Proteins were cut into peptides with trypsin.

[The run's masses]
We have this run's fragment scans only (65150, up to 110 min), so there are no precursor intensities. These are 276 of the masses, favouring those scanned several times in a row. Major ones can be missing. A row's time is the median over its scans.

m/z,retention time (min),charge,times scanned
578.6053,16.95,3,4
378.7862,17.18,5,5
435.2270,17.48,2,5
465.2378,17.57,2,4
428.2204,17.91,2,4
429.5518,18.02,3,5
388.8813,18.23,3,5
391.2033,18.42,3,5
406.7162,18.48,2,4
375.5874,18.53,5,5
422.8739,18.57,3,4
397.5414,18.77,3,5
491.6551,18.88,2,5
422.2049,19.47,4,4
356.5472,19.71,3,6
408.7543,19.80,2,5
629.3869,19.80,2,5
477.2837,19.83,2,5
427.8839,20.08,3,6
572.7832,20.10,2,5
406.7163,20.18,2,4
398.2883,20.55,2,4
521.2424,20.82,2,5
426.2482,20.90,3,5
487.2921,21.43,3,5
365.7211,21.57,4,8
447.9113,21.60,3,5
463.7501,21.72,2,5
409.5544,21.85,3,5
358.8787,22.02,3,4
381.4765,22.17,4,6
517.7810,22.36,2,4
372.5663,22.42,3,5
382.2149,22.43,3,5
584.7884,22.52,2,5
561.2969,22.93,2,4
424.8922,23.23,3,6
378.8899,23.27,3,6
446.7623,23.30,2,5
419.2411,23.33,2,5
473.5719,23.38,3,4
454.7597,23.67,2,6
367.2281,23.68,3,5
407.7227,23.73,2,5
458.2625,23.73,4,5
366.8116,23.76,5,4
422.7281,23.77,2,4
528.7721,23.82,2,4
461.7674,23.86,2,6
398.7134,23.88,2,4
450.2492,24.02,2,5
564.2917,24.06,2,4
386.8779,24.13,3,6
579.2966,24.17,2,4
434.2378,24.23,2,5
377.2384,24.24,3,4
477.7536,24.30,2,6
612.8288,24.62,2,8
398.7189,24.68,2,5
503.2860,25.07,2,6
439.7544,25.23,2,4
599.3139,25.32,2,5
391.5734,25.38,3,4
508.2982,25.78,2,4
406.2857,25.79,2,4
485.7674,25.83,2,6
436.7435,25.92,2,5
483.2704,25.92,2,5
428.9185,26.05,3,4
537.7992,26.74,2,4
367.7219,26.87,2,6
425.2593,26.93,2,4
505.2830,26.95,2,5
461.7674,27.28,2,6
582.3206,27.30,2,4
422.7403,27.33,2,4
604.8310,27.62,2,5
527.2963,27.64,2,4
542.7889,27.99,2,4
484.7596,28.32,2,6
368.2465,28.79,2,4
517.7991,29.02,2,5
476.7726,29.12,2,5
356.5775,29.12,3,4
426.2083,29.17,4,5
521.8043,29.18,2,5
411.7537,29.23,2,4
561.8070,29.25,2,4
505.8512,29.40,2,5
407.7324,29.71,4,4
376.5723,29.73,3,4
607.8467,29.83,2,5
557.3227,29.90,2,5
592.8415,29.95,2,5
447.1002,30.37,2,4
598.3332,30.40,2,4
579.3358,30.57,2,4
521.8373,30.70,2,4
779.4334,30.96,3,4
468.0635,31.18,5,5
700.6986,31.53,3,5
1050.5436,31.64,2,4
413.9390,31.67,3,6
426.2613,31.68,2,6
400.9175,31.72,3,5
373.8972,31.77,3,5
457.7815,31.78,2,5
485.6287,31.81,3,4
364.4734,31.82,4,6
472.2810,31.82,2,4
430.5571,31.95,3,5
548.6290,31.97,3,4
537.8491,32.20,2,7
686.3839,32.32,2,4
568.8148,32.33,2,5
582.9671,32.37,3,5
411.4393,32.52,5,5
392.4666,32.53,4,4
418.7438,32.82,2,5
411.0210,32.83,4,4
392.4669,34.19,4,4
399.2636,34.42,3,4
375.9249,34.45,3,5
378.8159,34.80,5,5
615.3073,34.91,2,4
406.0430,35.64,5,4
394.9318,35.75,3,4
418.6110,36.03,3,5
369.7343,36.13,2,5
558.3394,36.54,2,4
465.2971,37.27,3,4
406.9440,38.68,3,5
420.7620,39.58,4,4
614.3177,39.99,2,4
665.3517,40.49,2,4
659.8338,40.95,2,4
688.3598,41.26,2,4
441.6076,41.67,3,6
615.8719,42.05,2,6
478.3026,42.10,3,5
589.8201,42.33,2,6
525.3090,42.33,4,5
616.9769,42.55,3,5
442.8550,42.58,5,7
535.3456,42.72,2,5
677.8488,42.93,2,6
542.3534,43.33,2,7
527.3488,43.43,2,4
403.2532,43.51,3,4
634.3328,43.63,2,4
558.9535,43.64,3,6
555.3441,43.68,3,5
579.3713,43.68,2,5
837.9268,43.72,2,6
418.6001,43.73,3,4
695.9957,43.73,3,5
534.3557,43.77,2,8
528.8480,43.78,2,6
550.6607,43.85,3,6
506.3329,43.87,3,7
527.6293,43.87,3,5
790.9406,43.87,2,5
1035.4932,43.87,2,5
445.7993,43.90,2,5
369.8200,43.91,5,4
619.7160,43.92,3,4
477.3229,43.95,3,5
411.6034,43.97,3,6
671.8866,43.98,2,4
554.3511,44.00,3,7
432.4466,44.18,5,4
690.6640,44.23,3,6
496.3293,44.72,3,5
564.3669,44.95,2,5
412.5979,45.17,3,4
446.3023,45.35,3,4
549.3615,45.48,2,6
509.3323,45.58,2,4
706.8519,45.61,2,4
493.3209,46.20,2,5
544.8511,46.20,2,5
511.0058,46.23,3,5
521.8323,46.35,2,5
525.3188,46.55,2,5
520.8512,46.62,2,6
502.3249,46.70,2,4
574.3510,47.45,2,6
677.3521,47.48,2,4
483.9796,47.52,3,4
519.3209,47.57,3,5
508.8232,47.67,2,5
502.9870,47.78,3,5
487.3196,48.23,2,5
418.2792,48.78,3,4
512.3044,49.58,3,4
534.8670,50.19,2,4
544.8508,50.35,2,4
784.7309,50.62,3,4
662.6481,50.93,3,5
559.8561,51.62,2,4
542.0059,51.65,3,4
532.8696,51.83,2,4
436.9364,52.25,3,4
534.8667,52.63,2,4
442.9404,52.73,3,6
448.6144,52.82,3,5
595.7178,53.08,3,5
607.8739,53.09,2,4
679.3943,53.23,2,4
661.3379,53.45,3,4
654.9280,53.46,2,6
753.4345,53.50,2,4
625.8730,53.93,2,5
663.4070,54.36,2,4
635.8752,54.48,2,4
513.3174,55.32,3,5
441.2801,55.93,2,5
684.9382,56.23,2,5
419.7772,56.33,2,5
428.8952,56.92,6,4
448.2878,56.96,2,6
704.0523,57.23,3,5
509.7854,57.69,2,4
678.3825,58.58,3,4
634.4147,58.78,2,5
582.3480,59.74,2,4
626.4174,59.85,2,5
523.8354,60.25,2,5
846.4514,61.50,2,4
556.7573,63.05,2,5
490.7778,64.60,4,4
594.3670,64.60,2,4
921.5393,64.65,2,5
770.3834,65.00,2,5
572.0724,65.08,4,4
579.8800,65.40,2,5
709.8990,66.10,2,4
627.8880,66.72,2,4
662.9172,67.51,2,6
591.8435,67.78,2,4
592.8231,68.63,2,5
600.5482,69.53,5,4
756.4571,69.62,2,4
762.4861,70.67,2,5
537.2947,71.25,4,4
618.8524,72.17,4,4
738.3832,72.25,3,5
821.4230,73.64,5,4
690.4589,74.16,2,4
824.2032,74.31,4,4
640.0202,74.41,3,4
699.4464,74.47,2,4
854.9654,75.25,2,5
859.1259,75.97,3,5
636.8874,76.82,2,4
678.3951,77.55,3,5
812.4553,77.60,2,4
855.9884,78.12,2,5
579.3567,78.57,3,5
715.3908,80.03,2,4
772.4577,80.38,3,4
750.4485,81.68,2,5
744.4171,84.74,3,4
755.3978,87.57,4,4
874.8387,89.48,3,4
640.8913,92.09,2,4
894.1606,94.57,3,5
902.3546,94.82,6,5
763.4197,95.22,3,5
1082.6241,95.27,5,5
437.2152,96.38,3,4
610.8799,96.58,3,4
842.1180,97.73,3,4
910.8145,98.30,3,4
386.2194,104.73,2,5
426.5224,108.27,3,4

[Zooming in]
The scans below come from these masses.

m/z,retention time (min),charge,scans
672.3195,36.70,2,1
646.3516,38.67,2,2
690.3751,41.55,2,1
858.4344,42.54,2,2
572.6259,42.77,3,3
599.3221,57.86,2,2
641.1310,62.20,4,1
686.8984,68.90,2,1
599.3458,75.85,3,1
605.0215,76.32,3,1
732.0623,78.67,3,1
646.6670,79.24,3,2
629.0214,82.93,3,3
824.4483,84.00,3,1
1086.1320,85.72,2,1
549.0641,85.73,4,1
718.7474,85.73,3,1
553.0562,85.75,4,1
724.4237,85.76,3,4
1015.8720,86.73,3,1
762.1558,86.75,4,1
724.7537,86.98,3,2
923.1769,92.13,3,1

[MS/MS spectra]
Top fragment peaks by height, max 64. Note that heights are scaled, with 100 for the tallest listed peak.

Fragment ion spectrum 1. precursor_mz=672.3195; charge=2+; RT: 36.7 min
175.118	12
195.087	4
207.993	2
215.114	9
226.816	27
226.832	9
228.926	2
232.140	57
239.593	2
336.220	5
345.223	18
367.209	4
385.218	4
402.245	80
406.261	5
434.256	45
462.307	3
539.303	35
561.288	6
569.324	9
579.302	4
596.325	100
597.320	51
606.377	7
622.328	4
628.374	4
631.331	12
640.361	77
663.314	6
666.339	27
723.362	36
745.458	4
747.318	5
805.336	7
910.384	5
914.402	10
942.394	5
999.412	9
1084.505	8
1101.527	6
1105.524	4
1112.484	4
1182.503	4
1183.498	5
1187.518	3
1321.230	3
Peptide candidates: {"(+304.21)-EYC(+47.98)GHGIGR": 0.90}
Peak annotations: 175.118 y1, 195.087 GH internal, 215.114 y2-NH3, 232.140 y2, 345.223 y3, 385.218 y4-NH3, 402.245 y4, 406.261 a1, 434.256 b1, 539.303 y5, 569.324 a2, 579.302 b2-H2O, 596.325 y6, 597.320 b2, 663.314 parent-H2O++, 747.318 y7, 805.336 b4, 910.384 y8, 914.402 a5, 942.394 b5, 999.412 b6

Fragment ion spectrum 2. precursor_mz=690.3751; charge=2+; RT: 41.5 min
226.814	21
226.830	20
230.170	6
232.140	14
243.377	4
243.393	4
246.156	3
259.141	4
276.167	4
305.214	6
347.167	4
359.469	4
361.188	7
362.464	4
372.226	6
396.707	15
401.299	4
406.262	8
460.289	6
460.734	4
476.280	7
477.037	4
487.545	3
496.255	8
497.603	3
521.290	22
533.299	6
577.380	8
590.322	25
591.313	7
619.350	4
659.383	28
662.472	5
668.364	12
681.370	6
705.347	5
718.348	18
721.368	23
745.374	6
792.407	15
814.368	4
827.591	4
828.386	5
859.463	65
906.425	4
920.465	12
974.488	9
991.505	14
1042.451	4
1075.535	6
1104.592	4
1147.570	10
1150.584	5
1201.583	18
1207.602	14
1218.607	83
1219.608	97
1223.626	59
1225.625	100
Peptide candidates: {"(+304.21)-TDAEAQALTR": 0.99}
Peak annotations: 259.141 y2-NH3, 276.167 y2, 305.214 tag ion, 372.226 y3-NH3, 406.262 b1, 460.289 y4, 521.290 b2, 659.383 y6, 681.370 parent-H2O++, 721.368 b4, 792.407 b5, 859.463 y8, 920.465 b6, 974.488 y9, 991.505 b7, 1104.592 b8

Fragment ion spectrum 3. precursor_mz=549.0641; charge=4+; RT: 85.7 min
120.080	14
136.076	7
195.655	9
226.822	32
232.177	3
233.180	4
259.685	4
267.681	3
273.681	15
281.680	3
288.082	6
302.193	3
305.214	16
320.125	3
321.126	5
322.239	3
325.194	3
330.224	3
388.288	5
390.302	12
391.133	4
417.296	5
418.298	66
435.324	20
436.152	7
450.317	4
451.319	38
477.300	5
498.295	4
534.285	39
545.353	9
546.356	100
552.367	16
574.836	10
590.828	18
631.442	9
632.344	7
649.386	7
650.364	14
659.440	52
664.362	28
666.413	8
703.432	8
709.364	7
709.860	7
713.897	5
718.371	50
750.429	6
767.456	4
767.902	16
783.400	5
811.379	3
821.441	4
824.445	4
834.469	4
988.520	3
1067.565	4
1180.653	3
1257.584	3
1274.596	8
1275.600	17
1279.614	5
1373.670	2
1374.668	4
Peptide candidates: {"(+304.21)-IQLVGDDLFVTNTK(+304.21) and a sodium ion in place of a proton (+21.982 Da), position not fixed by the fragments": 0.90}
Peak annotations: 120.080 F immonium, 267.681 y2-H2O++, 305.214 tag ion, 325.194 y3-NH3++, 390.302 a1, 418.298 b1, 451.319 y1, 498.295 y6-H2O++, 546.356 b2, 552.367 y2, 631.442 a3, 632.344 y8++, 649.386 y3-NH3, 659.440 b3, 666.413 y3, 709.364 y10-H2O++, 709.860 y10-NH3++, 718.371 y10++, 750.429 y4-NH3, 767.456 y4, 767.902 y11++, 824.445 y12++, 1067.565 b7, 1180.653 b8

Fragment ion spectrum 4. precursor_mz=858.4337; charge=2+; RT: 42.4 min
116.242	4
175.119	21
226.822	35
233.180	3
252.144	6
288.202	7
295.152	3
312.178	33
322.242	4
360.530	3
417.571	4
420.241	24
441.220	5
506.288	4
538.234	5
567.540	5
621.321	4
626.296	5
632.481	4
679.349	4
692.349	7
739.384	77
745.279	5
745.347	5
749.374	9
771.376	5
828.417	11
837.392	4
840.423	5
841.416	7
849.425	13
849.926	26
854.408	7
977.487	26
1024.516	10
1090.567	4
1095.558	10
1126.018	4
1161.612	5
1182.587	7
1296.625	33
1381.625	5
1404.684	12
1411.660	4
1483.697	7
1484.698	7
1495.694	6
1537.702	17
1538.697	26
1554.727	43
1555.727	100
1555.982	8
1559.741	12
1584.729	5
Peptide candidates: {"(+304.21)-DNSAGLDLANEHR": 0.99}
Peak annotations: 175.119 y1, 295.152 y2-NH3, 312.178 y2, 420.241 b1, 441.220 y3, 506.288 a2, 538.234 y4-NH3, 621.321 b3, 626.296 y5, 692.349 b4, 739.384 y6, 749.374 b5, 771.376 b12++, 837.392 y7-NH3, 849.425 parent-H2O++, 849.926 parent-NH3++, 854.408 y7, 977.487 b7, 1024.516 y9, 1090.567 b8, 1095.558 y10, 1161.612 b9, 1182.587 y11, 1296.625 y12, 1404.684 b11

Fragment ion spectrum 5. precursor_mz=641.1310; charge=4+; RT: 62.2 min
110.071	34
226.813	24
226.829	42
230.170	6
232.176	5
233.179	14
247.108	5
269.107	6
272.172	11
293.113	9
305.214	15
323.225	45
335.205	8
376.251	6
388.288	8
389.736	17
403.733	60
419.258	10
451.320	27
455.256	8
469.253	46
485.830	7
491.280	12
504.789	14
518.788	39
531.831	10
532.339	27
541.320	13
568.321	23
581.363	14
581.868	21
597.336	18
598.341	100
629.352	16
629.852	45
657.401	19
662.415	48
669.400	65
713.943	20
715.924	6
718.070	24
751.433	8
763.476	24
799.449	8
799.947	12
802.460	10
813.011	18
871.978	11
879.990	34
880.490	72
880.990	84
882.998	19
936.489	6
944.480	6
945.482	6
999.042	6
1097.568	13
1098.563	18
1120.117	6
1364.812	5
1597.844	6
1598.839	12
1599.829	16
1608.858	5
Peptide candidates: {"(+304.21)-NLHHMVVIVEDSK(+304.21)K(+304.21)": 0.99}
Peak annotations: 110.071 H immonium, 305.214 tag ion, 335.205 b3++, 403.733 b4++, 419.258 b1, 451.320 y1, 469.253 b5++, 485.830 y3++, 518.788 b6++, 532.339 b2, 568.321 b7++, 657.401 y6++, 669.400 b3, 713.943 y7++, 763.476 y8++, 813.011 y9++

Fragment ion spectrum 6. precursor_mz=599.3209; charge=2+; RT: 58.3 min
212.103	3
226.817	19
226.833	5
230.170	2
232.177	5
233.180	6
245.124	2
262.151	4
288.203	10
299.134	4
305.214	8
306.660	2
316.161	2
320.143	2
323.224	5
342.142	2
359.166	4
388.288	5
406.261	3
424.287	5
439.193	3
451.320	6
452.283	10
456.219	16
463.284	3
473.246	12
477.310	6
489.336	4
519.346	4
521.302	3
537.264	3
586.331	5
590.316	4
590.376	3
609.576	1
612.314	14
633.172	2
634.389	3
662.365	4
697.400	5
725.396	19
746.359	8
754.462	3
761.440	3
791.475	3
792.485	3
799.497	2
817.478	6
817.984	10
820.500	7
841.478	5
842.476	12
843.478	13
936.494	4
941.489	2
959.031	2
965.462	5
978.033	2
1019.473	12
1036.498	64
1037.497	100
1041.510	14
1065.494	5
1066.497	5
Peptide candidates: {"(+304.21)-FC(+57.02)LPNSR": 0.95}
Peak annotations: 245.124 y2-NH3, 262.151 y2, 299.134 PNS internal, 305.214 tag ion, 359.166 y3-NH3, 424.287 a1, 452.283 b1, 456.219 y4-NH3, 473.246 y4, 586.331 y5, 590.316 parent-H2O++, 612.314 b2, 697.400 a3, 725.396 b3, 746.359 y6, 936.494 b5

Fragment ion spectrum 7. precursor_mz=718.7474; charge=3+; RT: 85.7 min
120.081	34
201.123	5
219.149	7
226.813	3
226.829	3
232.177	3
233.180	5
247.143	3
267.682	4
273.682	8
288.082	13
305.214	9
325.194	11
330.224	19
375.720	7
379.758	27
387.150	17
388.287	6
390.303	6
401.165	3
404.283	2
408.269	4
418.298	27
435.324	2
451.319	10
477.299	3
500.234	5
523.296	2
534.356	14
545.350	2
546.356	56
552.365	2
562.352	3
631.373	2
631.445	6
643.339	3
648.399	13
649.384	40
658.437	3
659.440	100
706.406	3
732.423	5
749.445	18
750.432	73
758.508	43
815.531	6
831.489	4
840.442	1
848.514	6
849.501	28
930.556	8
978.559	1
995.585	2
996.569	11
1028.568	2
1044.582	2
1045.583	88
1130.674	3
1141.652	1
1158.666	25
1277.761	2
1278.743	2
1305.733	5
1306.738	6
Compared with scan 3, the neutral mass is about 39.01 Da lighter. Shared peaks include that scan's b1, b2, b3, y1 and y2.
Peptide candidates: {"(+304.21)-IQLVGDDLFVTN(-17.03)TK(+304.21)": 0.75}
Peak annotations: 120.081 F immonium, 201.123 VT internal, 219.149 FV-CO internal, 247.143 FV internal, 267.682 y2-H2O++, 288.082 GDD internal, 305.214 tag ion, 325.194 y3++, 375.720 y4++, 387.150 VGDD internal, 390.303 a1, 401.165 GDDL internal, 418.298 b1, 451.319 y1, 534.356 y2-H2O, 546.356 b2, 552.365 y2, 631.373 y3-H2O, 631.445 a3, 649.384 y3, 659.440 b3, 732.423 y4-H2O, 750.432 y4, 758.508 b4, 815.531 b5, 831.489 y5-H2O, 849.501 y5, 930.556 b6, 978.559 y6-H2O, 996.569 y6, 1045.583 b7, 1130.674 a8, 1158.666 b8, 1305.733 b9, 1306.738 b9 13C

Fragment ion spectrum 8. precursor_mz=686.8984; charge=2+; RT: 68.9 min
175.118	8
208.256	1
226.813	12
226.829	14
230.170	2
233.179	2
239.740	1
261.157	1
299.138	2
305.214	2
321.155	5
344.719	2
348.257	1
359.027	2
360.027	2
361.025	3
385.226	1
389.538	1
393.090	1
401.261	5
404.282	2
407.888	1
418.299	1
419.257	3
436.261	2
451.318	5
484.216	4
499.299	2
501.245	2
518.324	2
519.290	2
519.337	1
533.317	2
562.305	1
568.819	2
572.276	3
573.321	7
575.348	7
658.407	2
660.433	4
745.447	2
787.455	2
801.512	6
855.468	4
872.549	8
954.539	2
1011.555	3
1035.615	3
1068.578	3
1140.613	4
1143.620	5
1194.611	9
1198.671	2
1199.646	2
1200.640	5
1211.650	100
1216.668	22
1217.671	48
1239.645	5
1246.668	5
Peptide candidates: {"(+304.21)-GGVGLIAYYR": 0.90, "(+304.21)-GGVGIIAYYR": 0.05}
Peak annotations under the best match: 175.118 y1, 305.214 tag ion, 321.155 y2-NH3, 419.257 b2, 484.216 y3-NH3, 501.245 y3, 518.324 b3, 572.276 y4, 575.348 b4, 801.512 b6, 855.468 y7, 872.549 b7, 954.539 y8, 1011.555 y9, 1035.615 b8, 1198.671 b9

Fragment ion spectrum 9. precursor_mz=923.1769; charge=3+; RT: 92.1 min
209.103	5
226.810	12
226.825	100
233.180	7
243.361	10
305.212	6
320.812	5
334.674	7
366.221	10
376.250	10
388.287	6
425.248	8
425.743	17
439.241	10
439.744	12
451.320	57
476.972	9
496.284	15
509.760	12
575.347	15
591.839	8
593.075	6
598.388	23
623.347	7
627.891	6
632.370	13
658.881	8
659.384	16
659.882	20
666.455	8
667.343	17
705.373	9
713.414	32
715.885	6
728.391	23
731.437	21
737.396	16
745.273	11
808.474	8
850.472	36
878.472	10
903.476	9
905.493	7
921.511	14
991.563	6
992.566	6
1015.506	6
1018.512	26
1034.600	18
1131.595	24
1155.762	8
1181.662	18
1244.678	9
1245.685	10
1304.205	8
Peptide candidates: {"(+304.21)-AAQGVGDDLLQTLFLAHDFK(+304.21)": 0.99}
Peak annotations: 209.103 AH internal, 305.212 tag ion, 376.250 b1, 425.743 y4++, 451.320 y1, 575.347 b3, 598.388 y2, 632.370 b4, 713.414 y3, 731.437 b5, 850.472 y4, 903.476 b7, 921.511 y5, 1018.512 b8, 1034.600 y6, 1131.595 b9, 1181.662 y7, 1244.678 b10, 1245.685 b10 13C

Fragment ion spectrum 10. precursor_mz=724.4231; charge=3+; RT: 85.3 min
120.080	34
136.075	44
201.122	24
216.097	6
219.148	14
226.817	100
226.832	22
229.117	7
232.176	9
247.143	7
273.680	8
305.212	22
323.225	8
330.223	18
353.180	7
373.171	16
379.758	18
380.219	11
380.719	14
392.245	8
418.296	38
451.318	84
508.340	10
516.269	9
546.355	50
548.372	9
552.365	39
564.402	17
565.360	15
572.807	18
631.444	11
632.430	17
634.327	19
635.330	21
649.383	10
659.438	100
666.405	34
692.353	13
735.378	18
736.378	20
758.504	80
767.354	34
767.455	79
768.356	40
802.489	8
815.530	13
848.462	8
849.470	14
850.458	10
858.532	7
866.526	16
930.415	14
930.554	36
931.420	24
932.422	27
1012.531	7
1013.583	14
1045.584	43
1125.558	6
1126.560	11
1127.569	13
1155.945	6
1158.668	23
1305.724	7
Compared with scan 3, the neutral mass is about 21.98 Da lighter. The peaks in common include scan 3's b1, b2, b3, y1, y2, y3 and y4. Shifted by that mass: scan 3's b7 to 1045.584, b8 to 1158.668.
Peptide candidates: {"(+304.21)-IQLVGDDLFVTNTK(+304.21)": 0.99}
Peak annotations: 120.080 F immonium, 201.122 VT internal, 216.097 TN internal, 219.148 FV-CO internal, 229.117 DL internal, 247.143 FV internal, 305.212 tag ion, 418.296 b1, 451.318 y1, 546.355 b2, 552.365 y2, 631.444 a3, 649.383 y3-NH3, 659.438 b3, 666.405 y3, 758.504 b4, 767.455 y4, 815.530 b5, 866.526 y5, 930.554 b6, 1013.583 y6, 1045.584 b7, 1158.668 b8, 1305.724 b9
Probable second peptide in the scan: (+304.21)-SMEDYINYITPQFSR (3+), giving 634.327 y5, 735.378 y6, 767.354 b4, 848.462 y7, 930.415 b5, 1125.558 y9

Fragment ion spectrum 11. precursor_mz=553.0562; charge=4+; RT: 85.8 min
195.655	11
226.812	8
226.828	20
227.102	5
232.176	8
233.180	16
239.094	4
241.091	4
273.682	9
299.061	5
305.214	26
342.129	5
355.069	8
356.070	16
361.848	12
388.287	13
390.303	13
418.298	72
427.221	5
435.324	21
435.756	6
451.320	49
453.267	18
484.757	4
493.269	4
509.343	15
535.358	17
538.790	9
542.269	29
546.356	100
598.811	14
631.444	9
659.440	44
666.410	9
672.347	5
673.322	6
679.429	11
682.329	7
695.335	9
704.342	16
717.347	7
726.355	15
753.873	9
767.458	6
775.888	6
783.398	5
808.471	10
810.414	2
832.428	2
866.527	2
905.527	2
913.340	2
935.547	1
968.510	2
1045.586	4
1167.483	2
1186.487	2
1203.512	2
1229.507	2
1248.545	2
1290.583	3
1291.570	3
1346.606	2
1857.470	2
Relative to scan 10, this peptide measures about 37.95 Da heavier. Recurring here: that scan's b1, b2, b3, y1, y3, y4 and y5. Shifted by that mass: scan 10's b6 to 968.510.
Peptide candidates: {"(+304.21)-IQLVGDDLFVTNTK(+304.21) plus a calcium ion in place of two protons (+37.947 Da), site not determined": 0.90}
Peak annotations: 305.214 tag ion, 390.303 a1, 418.298 b1, 451.320 y1, 546.356 b2, 631.444 a3, 659.440 b3, 666.410 y3, 717.347 y10-H2O++, 726.355 y10++, 767.458 y4, 775.888 y11++, 832.428 y12++, 866.527 y5, 968.510 b6

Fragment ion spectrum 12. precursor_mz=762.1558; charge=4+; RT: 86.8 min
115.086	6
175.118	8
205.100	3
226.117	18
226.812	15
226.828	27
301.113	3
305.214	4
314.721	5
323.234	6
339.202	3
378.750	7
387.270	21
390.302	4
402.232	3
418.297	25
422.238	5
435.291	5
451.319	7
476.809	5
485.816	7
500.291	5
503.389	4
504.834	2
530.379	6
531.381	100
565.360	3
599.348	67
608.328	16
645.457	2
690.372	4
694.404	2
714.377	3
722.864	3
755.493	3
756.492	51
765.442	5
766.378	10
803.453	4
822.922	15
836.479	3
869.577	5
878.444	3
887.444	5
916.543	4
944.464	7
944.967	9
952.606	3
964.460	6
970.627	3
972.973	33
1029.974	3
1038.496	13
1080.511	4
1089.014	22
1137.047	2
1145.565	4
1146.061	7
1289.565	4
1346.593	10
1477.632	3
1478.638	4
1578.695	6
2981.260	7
Peptide candidates: {"(+304.21)-LLPQITMGNELSNDMLTRDPDVIR": 0.99}
Peak annotations: 175.118 y1, 226.117 PQ internal, 301.113 GNE internal, 305.214 tag ion, 339.202 LPQ internal, 387.270 y3, 390.302 a1, 418.297 b1, 503.389 a2, 531.381 b2, 599.348 y5, 608.328 y10++, 714.377 y6, 722.864 y12++, 756.492 b4, 766.378 y13++, 822.922 y14++, 869.577 b5, 878.444 y15-H2O++, 887.444 y15++, 944.464 y16++, 944.967 y16++ 13C, 952.606 b6-H2O, 964.460 y17-NH3++, 970.627 b6, 972.973 y17++, 1029.974 y18-NH3++, 1038.496 y18++, 1080.511 y19-NH3++, 1089.014 y19++, 1137.047 y20-NH3++, 1145.565 y20++, 1146.061 y20++ 13C

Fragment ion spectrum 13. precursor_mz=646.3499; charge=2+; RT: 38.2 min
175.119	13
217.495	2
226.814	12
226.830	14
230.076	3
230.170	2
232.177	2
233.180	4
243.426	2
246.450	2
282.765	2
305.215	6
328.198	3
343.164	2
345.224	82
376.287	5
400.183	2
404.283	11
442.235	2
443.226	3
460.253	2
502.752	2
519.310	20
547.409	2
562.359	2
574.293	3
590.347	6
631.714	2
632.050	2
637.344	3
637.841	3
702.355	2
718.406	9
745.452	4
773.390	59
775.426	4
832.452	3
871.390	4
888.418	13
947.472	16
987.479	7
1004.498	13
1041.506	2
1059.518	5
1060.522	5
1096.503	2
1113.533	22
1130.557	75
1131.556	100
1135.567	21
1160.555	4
Peptide candidates: {"(+304.21)-VDAQGGDGIR": 0.99}
Peak annotations: 175.119 y1, 230.076 GGD internal, 305.215 tag ion, 328.198 y3-NH3, 343.164 y7-NH3++, 345.224 y3, 376.287 a1, 404.283 b1, 443.226 y4-NH3, 460.253 y4, 519.310 b2, 574.293 y6, 590.347 b3, 637.344 parent-H2O++, 637.841 parent-NH3++, 702.355 y7, 718.406 b4, 773.390 y8, 775.426 b5, 832.452 b6, 871.390 y9-NH3, 888.418 y9, 947.472 b7, 987.479 b8-NH3, 1004.498 b8

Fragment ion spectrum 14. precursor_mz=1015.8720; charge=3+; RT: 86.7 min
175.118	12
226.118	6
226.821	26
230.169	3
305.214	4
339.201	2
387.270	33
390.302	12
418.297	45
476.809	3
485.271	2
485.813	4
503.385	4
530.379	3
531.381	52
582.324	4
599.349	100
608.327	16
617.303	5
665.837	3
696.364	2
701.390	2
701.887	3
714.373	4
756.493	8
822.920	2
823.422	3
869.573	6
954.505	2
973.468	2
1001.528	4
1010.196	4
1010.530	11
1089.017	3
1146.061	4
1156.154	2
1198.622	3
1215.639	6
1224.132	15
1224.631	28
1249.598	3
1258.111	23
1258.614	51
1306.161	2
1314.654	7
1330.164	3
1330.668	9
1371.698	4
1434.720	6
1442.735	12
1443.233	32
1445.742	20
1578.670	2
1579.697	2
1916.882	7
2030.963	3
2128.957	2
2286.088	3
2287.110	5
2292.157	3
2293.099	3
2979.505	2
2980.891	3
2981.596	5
The same neutral mass as scan 12, at another charge and at about the same time. Recurring here: that scan's b5, y1, y3, y5, y6, y10++, y14++ and y19++.
Peptide candidates: {"(+304.21)-LLPQITMGNELSNDMLTRDPDVIR": 0.90}
Peak annotations: 175.118 y1, 226.118 PQ internal, 305.214 tag ion, 339.201 LPQ internal, 387.270 y3, 390.302 a1, 418.297 b1, 485.271 y4-NH3, 503.385 a2, 531.381 b2, 582.324 y5-NH3, 599.349 y5, 608.327 y10++, 665.837 y11++, 696.364 y6-H2O, 714.373 y6, 756.493 b4, 822.920 y14++, 823.422 y14++ 13C, 869.573 b5, 954.505 y8-NH3, 1010.196 parent-NH3+++, 1010.530 parent-NH3+++ 13C, 1089.017 y19++, 1198.622 y10-NH3, 1215.639 y10, 1224.132 b19++, 1224.631 b19++ 13C, 1249.598 y22-NH3++, 1258.111 y22++, 1258.614 y22++ 13C, 1314.654 y23++, 1330.164 b21++, 1330.668 y11

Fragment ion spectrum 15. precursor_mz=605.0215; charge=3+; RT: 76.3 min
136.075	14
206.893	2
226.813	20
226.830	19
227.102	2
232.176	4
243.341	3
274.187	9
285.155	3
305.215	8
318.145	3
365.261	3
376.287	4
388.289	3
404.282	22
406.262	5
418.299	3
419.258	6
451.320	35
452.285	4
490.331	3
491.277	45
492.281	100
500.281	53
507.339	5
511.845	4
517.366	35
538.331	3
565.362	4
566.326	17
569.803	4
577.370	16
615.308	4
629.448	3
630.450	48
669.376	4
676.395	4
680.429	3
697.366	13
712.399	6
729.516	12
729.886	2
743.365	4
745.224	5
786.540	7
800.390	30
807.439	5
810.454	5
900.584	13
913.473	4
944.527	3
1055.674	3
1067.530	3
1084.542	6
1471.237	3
Peptide candidates: {"(+304.21)-VILVGNLGQDPEVR": 0.99}
Peak annotations: 274.187 y2, 285.155 GNL internal, 305.215 tag ion, 376.287 a1, 404.282 b1, 500.281 y4, 517.366 b2, 615.308 y5, 630.450 b3, 729.516 b4, 743.365 y6, 786.540 b5, 800.390 y7, 900.584 b6, 913.473 y8, 1084.542 y10

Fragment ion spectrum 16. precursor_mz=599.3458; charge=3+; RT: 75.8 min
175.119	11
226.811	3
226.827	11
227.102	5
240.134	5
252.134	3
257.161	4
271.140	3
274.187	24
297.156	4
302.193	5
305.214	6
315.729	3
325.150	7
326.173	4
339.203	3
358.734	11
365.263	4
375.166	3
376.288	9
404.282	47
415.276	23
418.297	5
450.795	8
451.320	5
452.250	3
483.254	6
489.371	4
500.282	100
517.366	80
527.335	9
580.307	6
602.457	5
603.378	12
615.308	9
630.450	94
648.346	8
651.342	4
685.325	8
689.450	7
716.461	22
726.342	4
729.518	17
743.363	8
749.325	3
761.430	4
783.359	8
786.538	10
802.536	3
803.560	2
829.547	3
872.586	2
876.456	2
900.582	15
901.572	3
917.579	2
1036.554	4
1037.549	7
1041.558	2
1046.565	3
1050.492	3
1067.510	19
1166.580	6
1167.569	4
Peptide candidates: unknown

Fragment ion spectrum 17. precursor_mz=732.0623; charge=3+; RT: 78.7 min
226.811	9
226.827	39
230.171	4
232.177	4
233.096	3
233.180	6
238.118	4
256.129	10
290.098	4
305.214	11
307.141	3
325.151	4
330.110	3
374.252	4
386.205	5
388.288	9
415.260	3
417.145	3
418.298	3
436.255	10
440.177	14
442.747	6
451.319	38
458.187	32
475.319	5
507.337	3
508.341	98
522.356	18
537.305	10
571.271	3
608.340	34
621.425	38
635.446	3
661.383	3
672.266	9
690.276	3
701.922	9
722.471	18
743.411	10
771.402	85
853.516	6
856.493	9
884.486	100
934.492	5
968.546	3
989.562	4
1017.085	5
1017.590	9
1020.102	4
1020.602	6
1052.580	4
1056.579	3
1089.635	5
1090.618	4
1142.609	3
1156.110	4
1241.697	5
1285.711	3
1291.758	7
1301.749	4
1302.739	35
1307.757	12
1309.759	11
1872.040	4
Peptide candidates: {"(+304.21)-MTAYLPASSDMTIGK(+304.21)": 0.99}
Peak annotations: 233.096 MT internal, 238.118 PAS-H2O internal, 256.129 PAS internal, 290.098 SSD internal, 305.214 tag ion, 436.255 b1, 451.319 y1, 458.187 PASSD internal, 508.341 y2, 537.305 b2, 608.340 b3, 621.425 y3, 722.471 y4, 743.411 a4, 771.402 b4, 853.516 y5, 856.493 a5, 884.486 b5, 968.546 y6, 1052.580 b7, 1142.609 y8

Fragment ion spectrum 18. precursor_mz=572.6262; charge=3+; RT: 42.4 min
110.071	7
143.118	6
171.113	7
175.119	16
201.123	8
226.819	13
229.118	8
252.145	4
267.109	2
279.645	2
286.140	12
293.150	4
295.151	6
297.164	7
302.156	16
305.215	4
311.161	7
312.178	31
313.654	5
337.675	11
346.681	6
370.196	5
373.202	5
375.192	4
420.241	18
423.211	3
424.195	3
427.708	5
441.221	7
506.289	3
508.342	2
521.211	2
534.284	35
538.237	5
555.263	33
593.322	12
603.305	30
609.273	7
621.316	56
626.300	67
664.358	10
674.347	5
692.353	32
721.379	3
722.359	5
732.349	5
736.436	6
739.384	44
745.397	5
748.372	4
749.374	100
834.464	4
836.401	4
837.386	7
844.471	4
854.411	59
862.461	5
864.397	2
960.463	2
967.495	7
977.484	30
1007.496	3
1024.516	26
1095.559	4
The same neutral mass as scan 4, at another charge and at about the same time. The peaks in common include scan 4's y1, y2, y3, y5, y6, y7, y9 and y10.
Peptide candidates: {"(+304.21)-DNSAGLDLANEHR": 0.99}
Peak annotations: 110.071 H immonium, 143.118 GL-CO internal, 171.113 GL internal, 175.119 y1, 201.123 LD-CO internal, 229.118 LD internal, 267.109 EH internal, 286.140 GLD internal, 295.151 y2-NH3, 305.215 tag ion, 312.178 y2, 313.654 y5++, 370.196 y6++, 420.241 b1, 423.211 y3-H2O, 424.195 y3-NH3, 427.708 y7++, 441.221 y3, 506.289 a2, 534.284 b2, 538.237 y4-NH3, 555.263 y4, 593.322 a3, 603.305 b3-H2O, 609.273 y5-NH3, 621.316 b3, 626.300 y5, 664.358 a4, 674.347 b4-H2O, 692.353 b4, 721.379 y6-H2O, 722.359 y6-NH3, 732.349 b5-NH3, 739.384 y6, 749.374 b5, 834.464 a6, 836.401 y7-H2O, 837.386 y7-NH3, 854.411 y7, 862.461 b6, 960.463 b7-NH3, 967.495 y8, 977.484 b7, 1007.496 y9-NH3, 1024.516 y9, 1095.559 y10

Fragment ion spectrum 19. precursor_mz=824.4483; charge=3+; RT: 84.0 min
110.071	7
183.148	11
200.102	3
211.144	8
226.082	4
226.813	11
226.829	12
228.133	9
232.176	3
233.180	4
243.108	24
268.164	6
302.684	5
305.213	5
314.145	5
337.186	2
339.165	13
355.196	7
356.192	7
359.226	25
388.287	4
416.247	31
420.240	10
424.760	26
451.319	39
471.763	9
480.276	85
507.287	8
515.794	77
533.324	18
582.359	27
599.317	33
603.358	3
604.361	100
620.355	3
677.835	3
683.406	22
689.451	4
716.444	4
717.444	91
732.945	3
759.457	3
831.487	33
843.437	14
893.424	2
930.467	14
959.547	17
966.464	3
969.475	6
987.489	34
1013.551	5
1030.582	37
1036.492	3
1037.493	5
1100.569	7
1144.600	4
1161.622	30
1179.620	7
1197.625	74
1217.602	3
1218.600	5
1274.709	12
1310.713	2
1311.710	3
Peptide candidates: {"(+304.21)-DLALNQAMIPLGSC(+57.02)TMK(+304.21)": 0.99}
Peak annotations: 183.148 IP-CO internal, 200.102 QA internal, 211.144 IP internal, 228.133 LN internal, 243.108 NQ internal, 268.164 PLG internal, 305.213 tag ion, 314.145 NQA internal, 355.196 PLGS internal, 356.192 LNQ internal, 420.240 b1, 451.319 y1, 533.324 b2, 582.359 y2, 599.317 y8++, 604.361 b3, 683.406 y3, 689.451 a4, 717.444 b4, 831.487 b5, 843.437 y4, 930.467 y5, 959.547 b6, 969.475 y6-H2O, 987.489 y6, 1013.551 b7-NH3, 1030.582 b7, 1100.569 y7, 1144.600 b8-NH3, 1161.622 b8, 1179.620 y8-H2O, 1197.625 y8, 1274.709 b9, 1310.713 y9, 1311.710 y9 13C

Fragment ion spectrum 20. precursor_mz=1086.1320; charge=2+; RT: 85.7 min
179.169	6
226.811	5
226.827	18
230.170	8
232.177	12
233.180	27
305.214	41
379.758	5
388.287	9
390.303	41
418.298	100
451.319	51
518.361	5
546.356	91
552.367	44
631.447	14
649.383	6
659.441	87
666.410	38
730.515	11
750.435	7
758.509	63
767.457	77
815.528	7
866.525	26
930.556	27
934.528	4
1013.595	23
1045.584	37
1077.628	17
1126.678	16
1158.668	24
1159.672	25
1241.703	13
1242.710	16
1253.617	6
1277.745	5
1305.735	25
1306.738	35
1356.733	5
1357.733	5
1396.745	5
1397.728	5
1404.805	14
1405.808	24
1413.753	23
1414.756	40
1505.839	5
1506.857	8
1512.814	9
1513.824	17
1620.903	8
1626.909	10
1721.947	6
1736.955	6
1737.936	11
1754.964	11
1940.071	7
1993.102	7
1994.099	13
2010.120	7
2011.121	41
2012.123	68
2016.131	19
The same neutral mass as scan 10, at another charge and at about the same time. The peaks in common include that scan's b8, b9, y1, y2, y3, y4, y5 and y6.
Peptide candidates: {"(+304.21)-IQLVGDDLFVTNTK(+304.21)": 0.99}
Peak annotations: 305.214 tag ion, 390.303 a1, 418.298 b1, 451.319 y1, 518.361 a2, 546.356 b2, 552.367 y2, 631.447 a3, 649.383 y3-NH3, 659.441 b3, 666.410 y3, 730.515 a4, 750.435 y4-NH3, 758.509 b4, 767.457 y4, 815.528 b5, 866.525 y5, 930.556 b6, 1013.595 y6, 1045.584 b7, 1126.678 y7, 1158.668 b8, 1159.672 b8 13C, 1241.703 y8, 1242.710 y8 13C, 1277.745 a9, 1305.735 b9, 1306.738 b9 13C, 1356.733 y9, 1357.733 y9 13C, 1404.805 b10, 1413.753 y10, 1505.839 b11, 1512.814 y11, 1513.824 y11 13C

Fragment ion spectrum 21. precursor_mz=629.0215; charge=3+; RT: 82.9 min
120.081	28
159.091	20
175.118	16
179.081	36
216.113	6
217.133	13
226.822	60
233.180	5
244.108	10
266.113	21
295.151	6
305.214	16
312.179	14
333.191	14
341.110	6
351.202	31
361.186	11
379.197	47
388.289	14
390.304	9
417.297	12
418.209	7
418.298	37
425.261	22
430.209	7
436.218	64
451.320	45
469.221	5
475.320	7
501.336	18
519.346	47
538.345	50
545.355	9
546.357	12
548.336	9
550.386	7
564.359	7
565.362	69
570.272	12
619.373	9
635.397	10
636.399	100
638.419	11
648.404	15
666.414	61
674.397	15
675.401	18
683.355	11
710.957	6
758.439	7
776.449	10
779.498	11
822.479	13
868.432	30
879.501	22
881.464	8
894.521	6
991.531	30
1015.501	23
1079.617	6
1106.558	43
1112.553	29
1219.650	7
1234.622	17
Peptide candidates: {"(+304.21)-ITFIDGD(-18.01)EGILLHR": 0.55, "(+304.21)-ITFIDGDE(-18.01)GILLHR": 0.30}
Peak annotations under the best match: 120.081 F immonium, 175.118 y1, 295.151 y2-NH3, 305.214 tag ion, 312.179 y2, 341.110 GD(-18.01)EG internal, 390.304 a1, 418.298 b1, 425.261 y3, 501.336 b2-H2O, 519.346 b2, 538.345 y4, 638.419 a3, 648.404 b3-H2O, 666.414 b3, 779.498 b4, 894.521 b5, 991.531 y9, 1106.558 y10, 1219.650 y11, 1234.622 b9

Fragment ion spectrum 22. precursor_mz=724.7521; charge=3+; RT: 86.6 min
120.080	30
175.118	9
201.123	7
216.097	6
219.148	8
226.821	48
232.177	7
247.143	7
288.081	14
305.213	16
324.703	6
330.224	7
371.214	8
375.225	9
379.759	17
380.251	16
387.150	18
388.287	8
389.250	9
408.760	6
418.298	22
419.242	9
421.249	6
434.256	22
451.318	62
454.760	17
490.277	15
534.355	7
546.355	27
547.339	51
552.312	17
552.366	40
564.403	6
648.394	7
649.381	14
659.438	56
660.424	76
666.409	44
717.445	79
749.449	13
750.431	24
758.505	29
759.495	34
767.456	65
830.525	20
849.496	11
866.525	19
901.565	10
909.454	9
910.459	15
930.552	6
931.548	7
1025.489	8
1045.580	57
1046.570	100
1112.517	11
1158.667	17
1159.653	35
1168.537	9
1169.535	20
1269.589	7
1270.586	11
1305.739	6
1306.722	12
Relative to scan 20, this peptide measures about 0.99 Da heavier. Recurring here: scan 20's b1, y1, y2, y3, y4 and y5. Shifted by that mass: that scan's b2 to 547.339, b3 to 660.424, b4 to 759.495, b6 to 931.548, b7 to 1046.570.
Peptide candidates: {"(+304.21)-IQ(+0.98)LVGDDLFVTNTK(+304.21)": 0.85}
Peak annotations: 120.080 F immonium, 201.123 VT internal, 216.097 TN internal, 219.148 FV-CO internal, 247.143 FV internal, 288.081 GDD internal, 305.213 tag ion, 324.703 y3-H2O++, 375.225 y4-H2O++, 387.150 VGDD internal, 418.298 b1, 451.318 y1, 534.355 y2-H2O, 547.339 b2, 552.366 y2, 648.394 y3-H2O, 649.381 y3-NH3, 660.424 b3, 666.409 y3, 749.449 y4-H2O, 750.431 y4-NH3, 759.495 b4, 767.456 y4, 849.496 y5-NH3, 866.525 y5, 931.548 b6, 1046.570 b7, 1159.653 b8, 1306.722 b9

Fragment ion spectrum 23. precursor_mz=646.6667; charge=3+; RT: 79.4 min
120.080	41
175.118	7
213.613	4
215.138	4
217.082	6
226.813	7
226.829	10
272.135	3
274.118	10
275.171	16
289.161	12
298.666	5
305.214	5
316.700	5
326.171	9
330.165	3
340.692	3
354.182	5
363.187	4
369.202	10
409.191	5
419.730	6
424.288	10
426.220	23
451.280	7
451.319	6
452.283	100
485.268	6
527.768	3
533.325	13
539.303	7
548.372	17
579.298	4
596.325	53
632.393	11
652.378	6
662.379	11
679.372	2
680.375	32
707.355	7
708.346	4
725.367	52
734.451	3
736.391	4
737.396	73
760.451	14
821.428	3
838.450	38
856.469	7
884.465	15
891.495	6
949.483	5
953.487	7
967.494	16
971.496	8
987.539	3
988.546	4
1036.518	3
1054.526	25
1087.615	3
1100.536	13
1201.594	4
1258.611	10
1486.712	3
Peptide candidates: {"(+304.21)-FPMGFSELEGIHNR": 0.99}
Peak annotations: 120.080 F immonium, 175.118 y1, 213.613 y3++, 217.082 SE internal, 272.135 y2-NH3, 289.161 y2, 298.666 y5++, 305.214 tag ion, 330.165 SEL internal, 354.182 y6-H2O++, 363.187 y6++, 409.191 y3-NH3, 419.730 y7++, 424.288 a1, 426.220 y3, 452.283 b1, 527.768 y9++, 539.303 y4, 579.298 y5-NH3, 596.325 y5, 652.378 a3, 680.375 b3, 707.355 y6-H2O, 708.346 y6-NH3, 725.367 y6, 737.396 b4, 821.428 y7-NH3, 838.450 y7, 856.469 a5, 884.465 b5, 949.483 y8-H2O, 953.487 b6-H2O, 967.494 y8, 971.496 b6, 1036.518 y9-H2O, 1054.526 y9, 1100.536 b7, 1201.594 y10, 1258.611 y11, 1486.712 y13

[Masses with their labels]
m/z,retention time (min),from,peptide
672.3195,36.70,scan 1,(+304.21)-EYC(+47.98)GHGIGR
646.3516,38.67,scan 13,(+304.21)-VDAQGGDGIR
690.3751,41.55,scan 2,(+304.21)-TDAEAQALTR
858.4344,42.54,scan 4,(+304.21)-DNSAGLDLANEHR
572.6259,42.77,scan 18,(+304.21)-DNSAGLDLANEHR
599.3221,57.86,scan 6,(+304.21)-FC(+57.02)LPNSR
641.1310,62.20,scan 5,(+304.21)-NLHHMVVIVEDSK(+304.21)K(+304.21)
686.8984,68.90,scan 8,(+304.21)-GGVGLIAYYR
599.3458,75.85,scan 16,unassigned
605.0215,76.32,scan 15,(+304.21)-VILVGNLGQDPEVR
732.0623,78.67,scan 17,(+304.21)-MTAYLPASSDMTIGK(+304.21)
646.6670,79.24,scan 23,(+304.21)-FPMGFSELEGIHNR
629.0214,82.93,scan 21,(+304.21)-ITFIDGD(-18.01)EGILLHR (site uncertain)
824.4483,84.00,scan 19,(+304.21)-DLALNQAMIPLGSC(+57.02)TMK(+304.21)
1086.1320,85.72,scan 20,(+304.21)-IQLVGDDLFVTNTK(+304.21)
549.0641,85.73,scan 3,(+304.21)-IQLVGDDLFVTNTK(+304.21) with a sodium ion in place of a proton (+21.982 Da); the site is not settled
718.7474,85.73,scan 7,(+304.21)-IQLVGDDLFVTN(-17.03)TK(+304.21) (uncertain)
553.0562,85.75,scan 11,(+304.21)-IQLVGDDLFVTNTK(+304.21) with a calcium ion in place of two protons (+37.947 Da); the site is not settled
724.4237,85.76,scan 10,(+304.21)-IQLVGDDLFVTNTK(+304.21)
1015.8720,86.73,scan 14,(+304.21)-LLPQITMGNELSNDMLTRDPDVIR
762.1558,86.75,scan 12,(+304.21)-LLPQITMGNELSNDMLTRDPDVIR
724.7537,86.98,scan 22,(+304.21)-IQ(+0.98)LVGDDLFVTNTK(+304.21)
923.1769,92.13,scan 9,(+304.21)-AAQGVGDDLLQTLFLAHDFK(+304.21)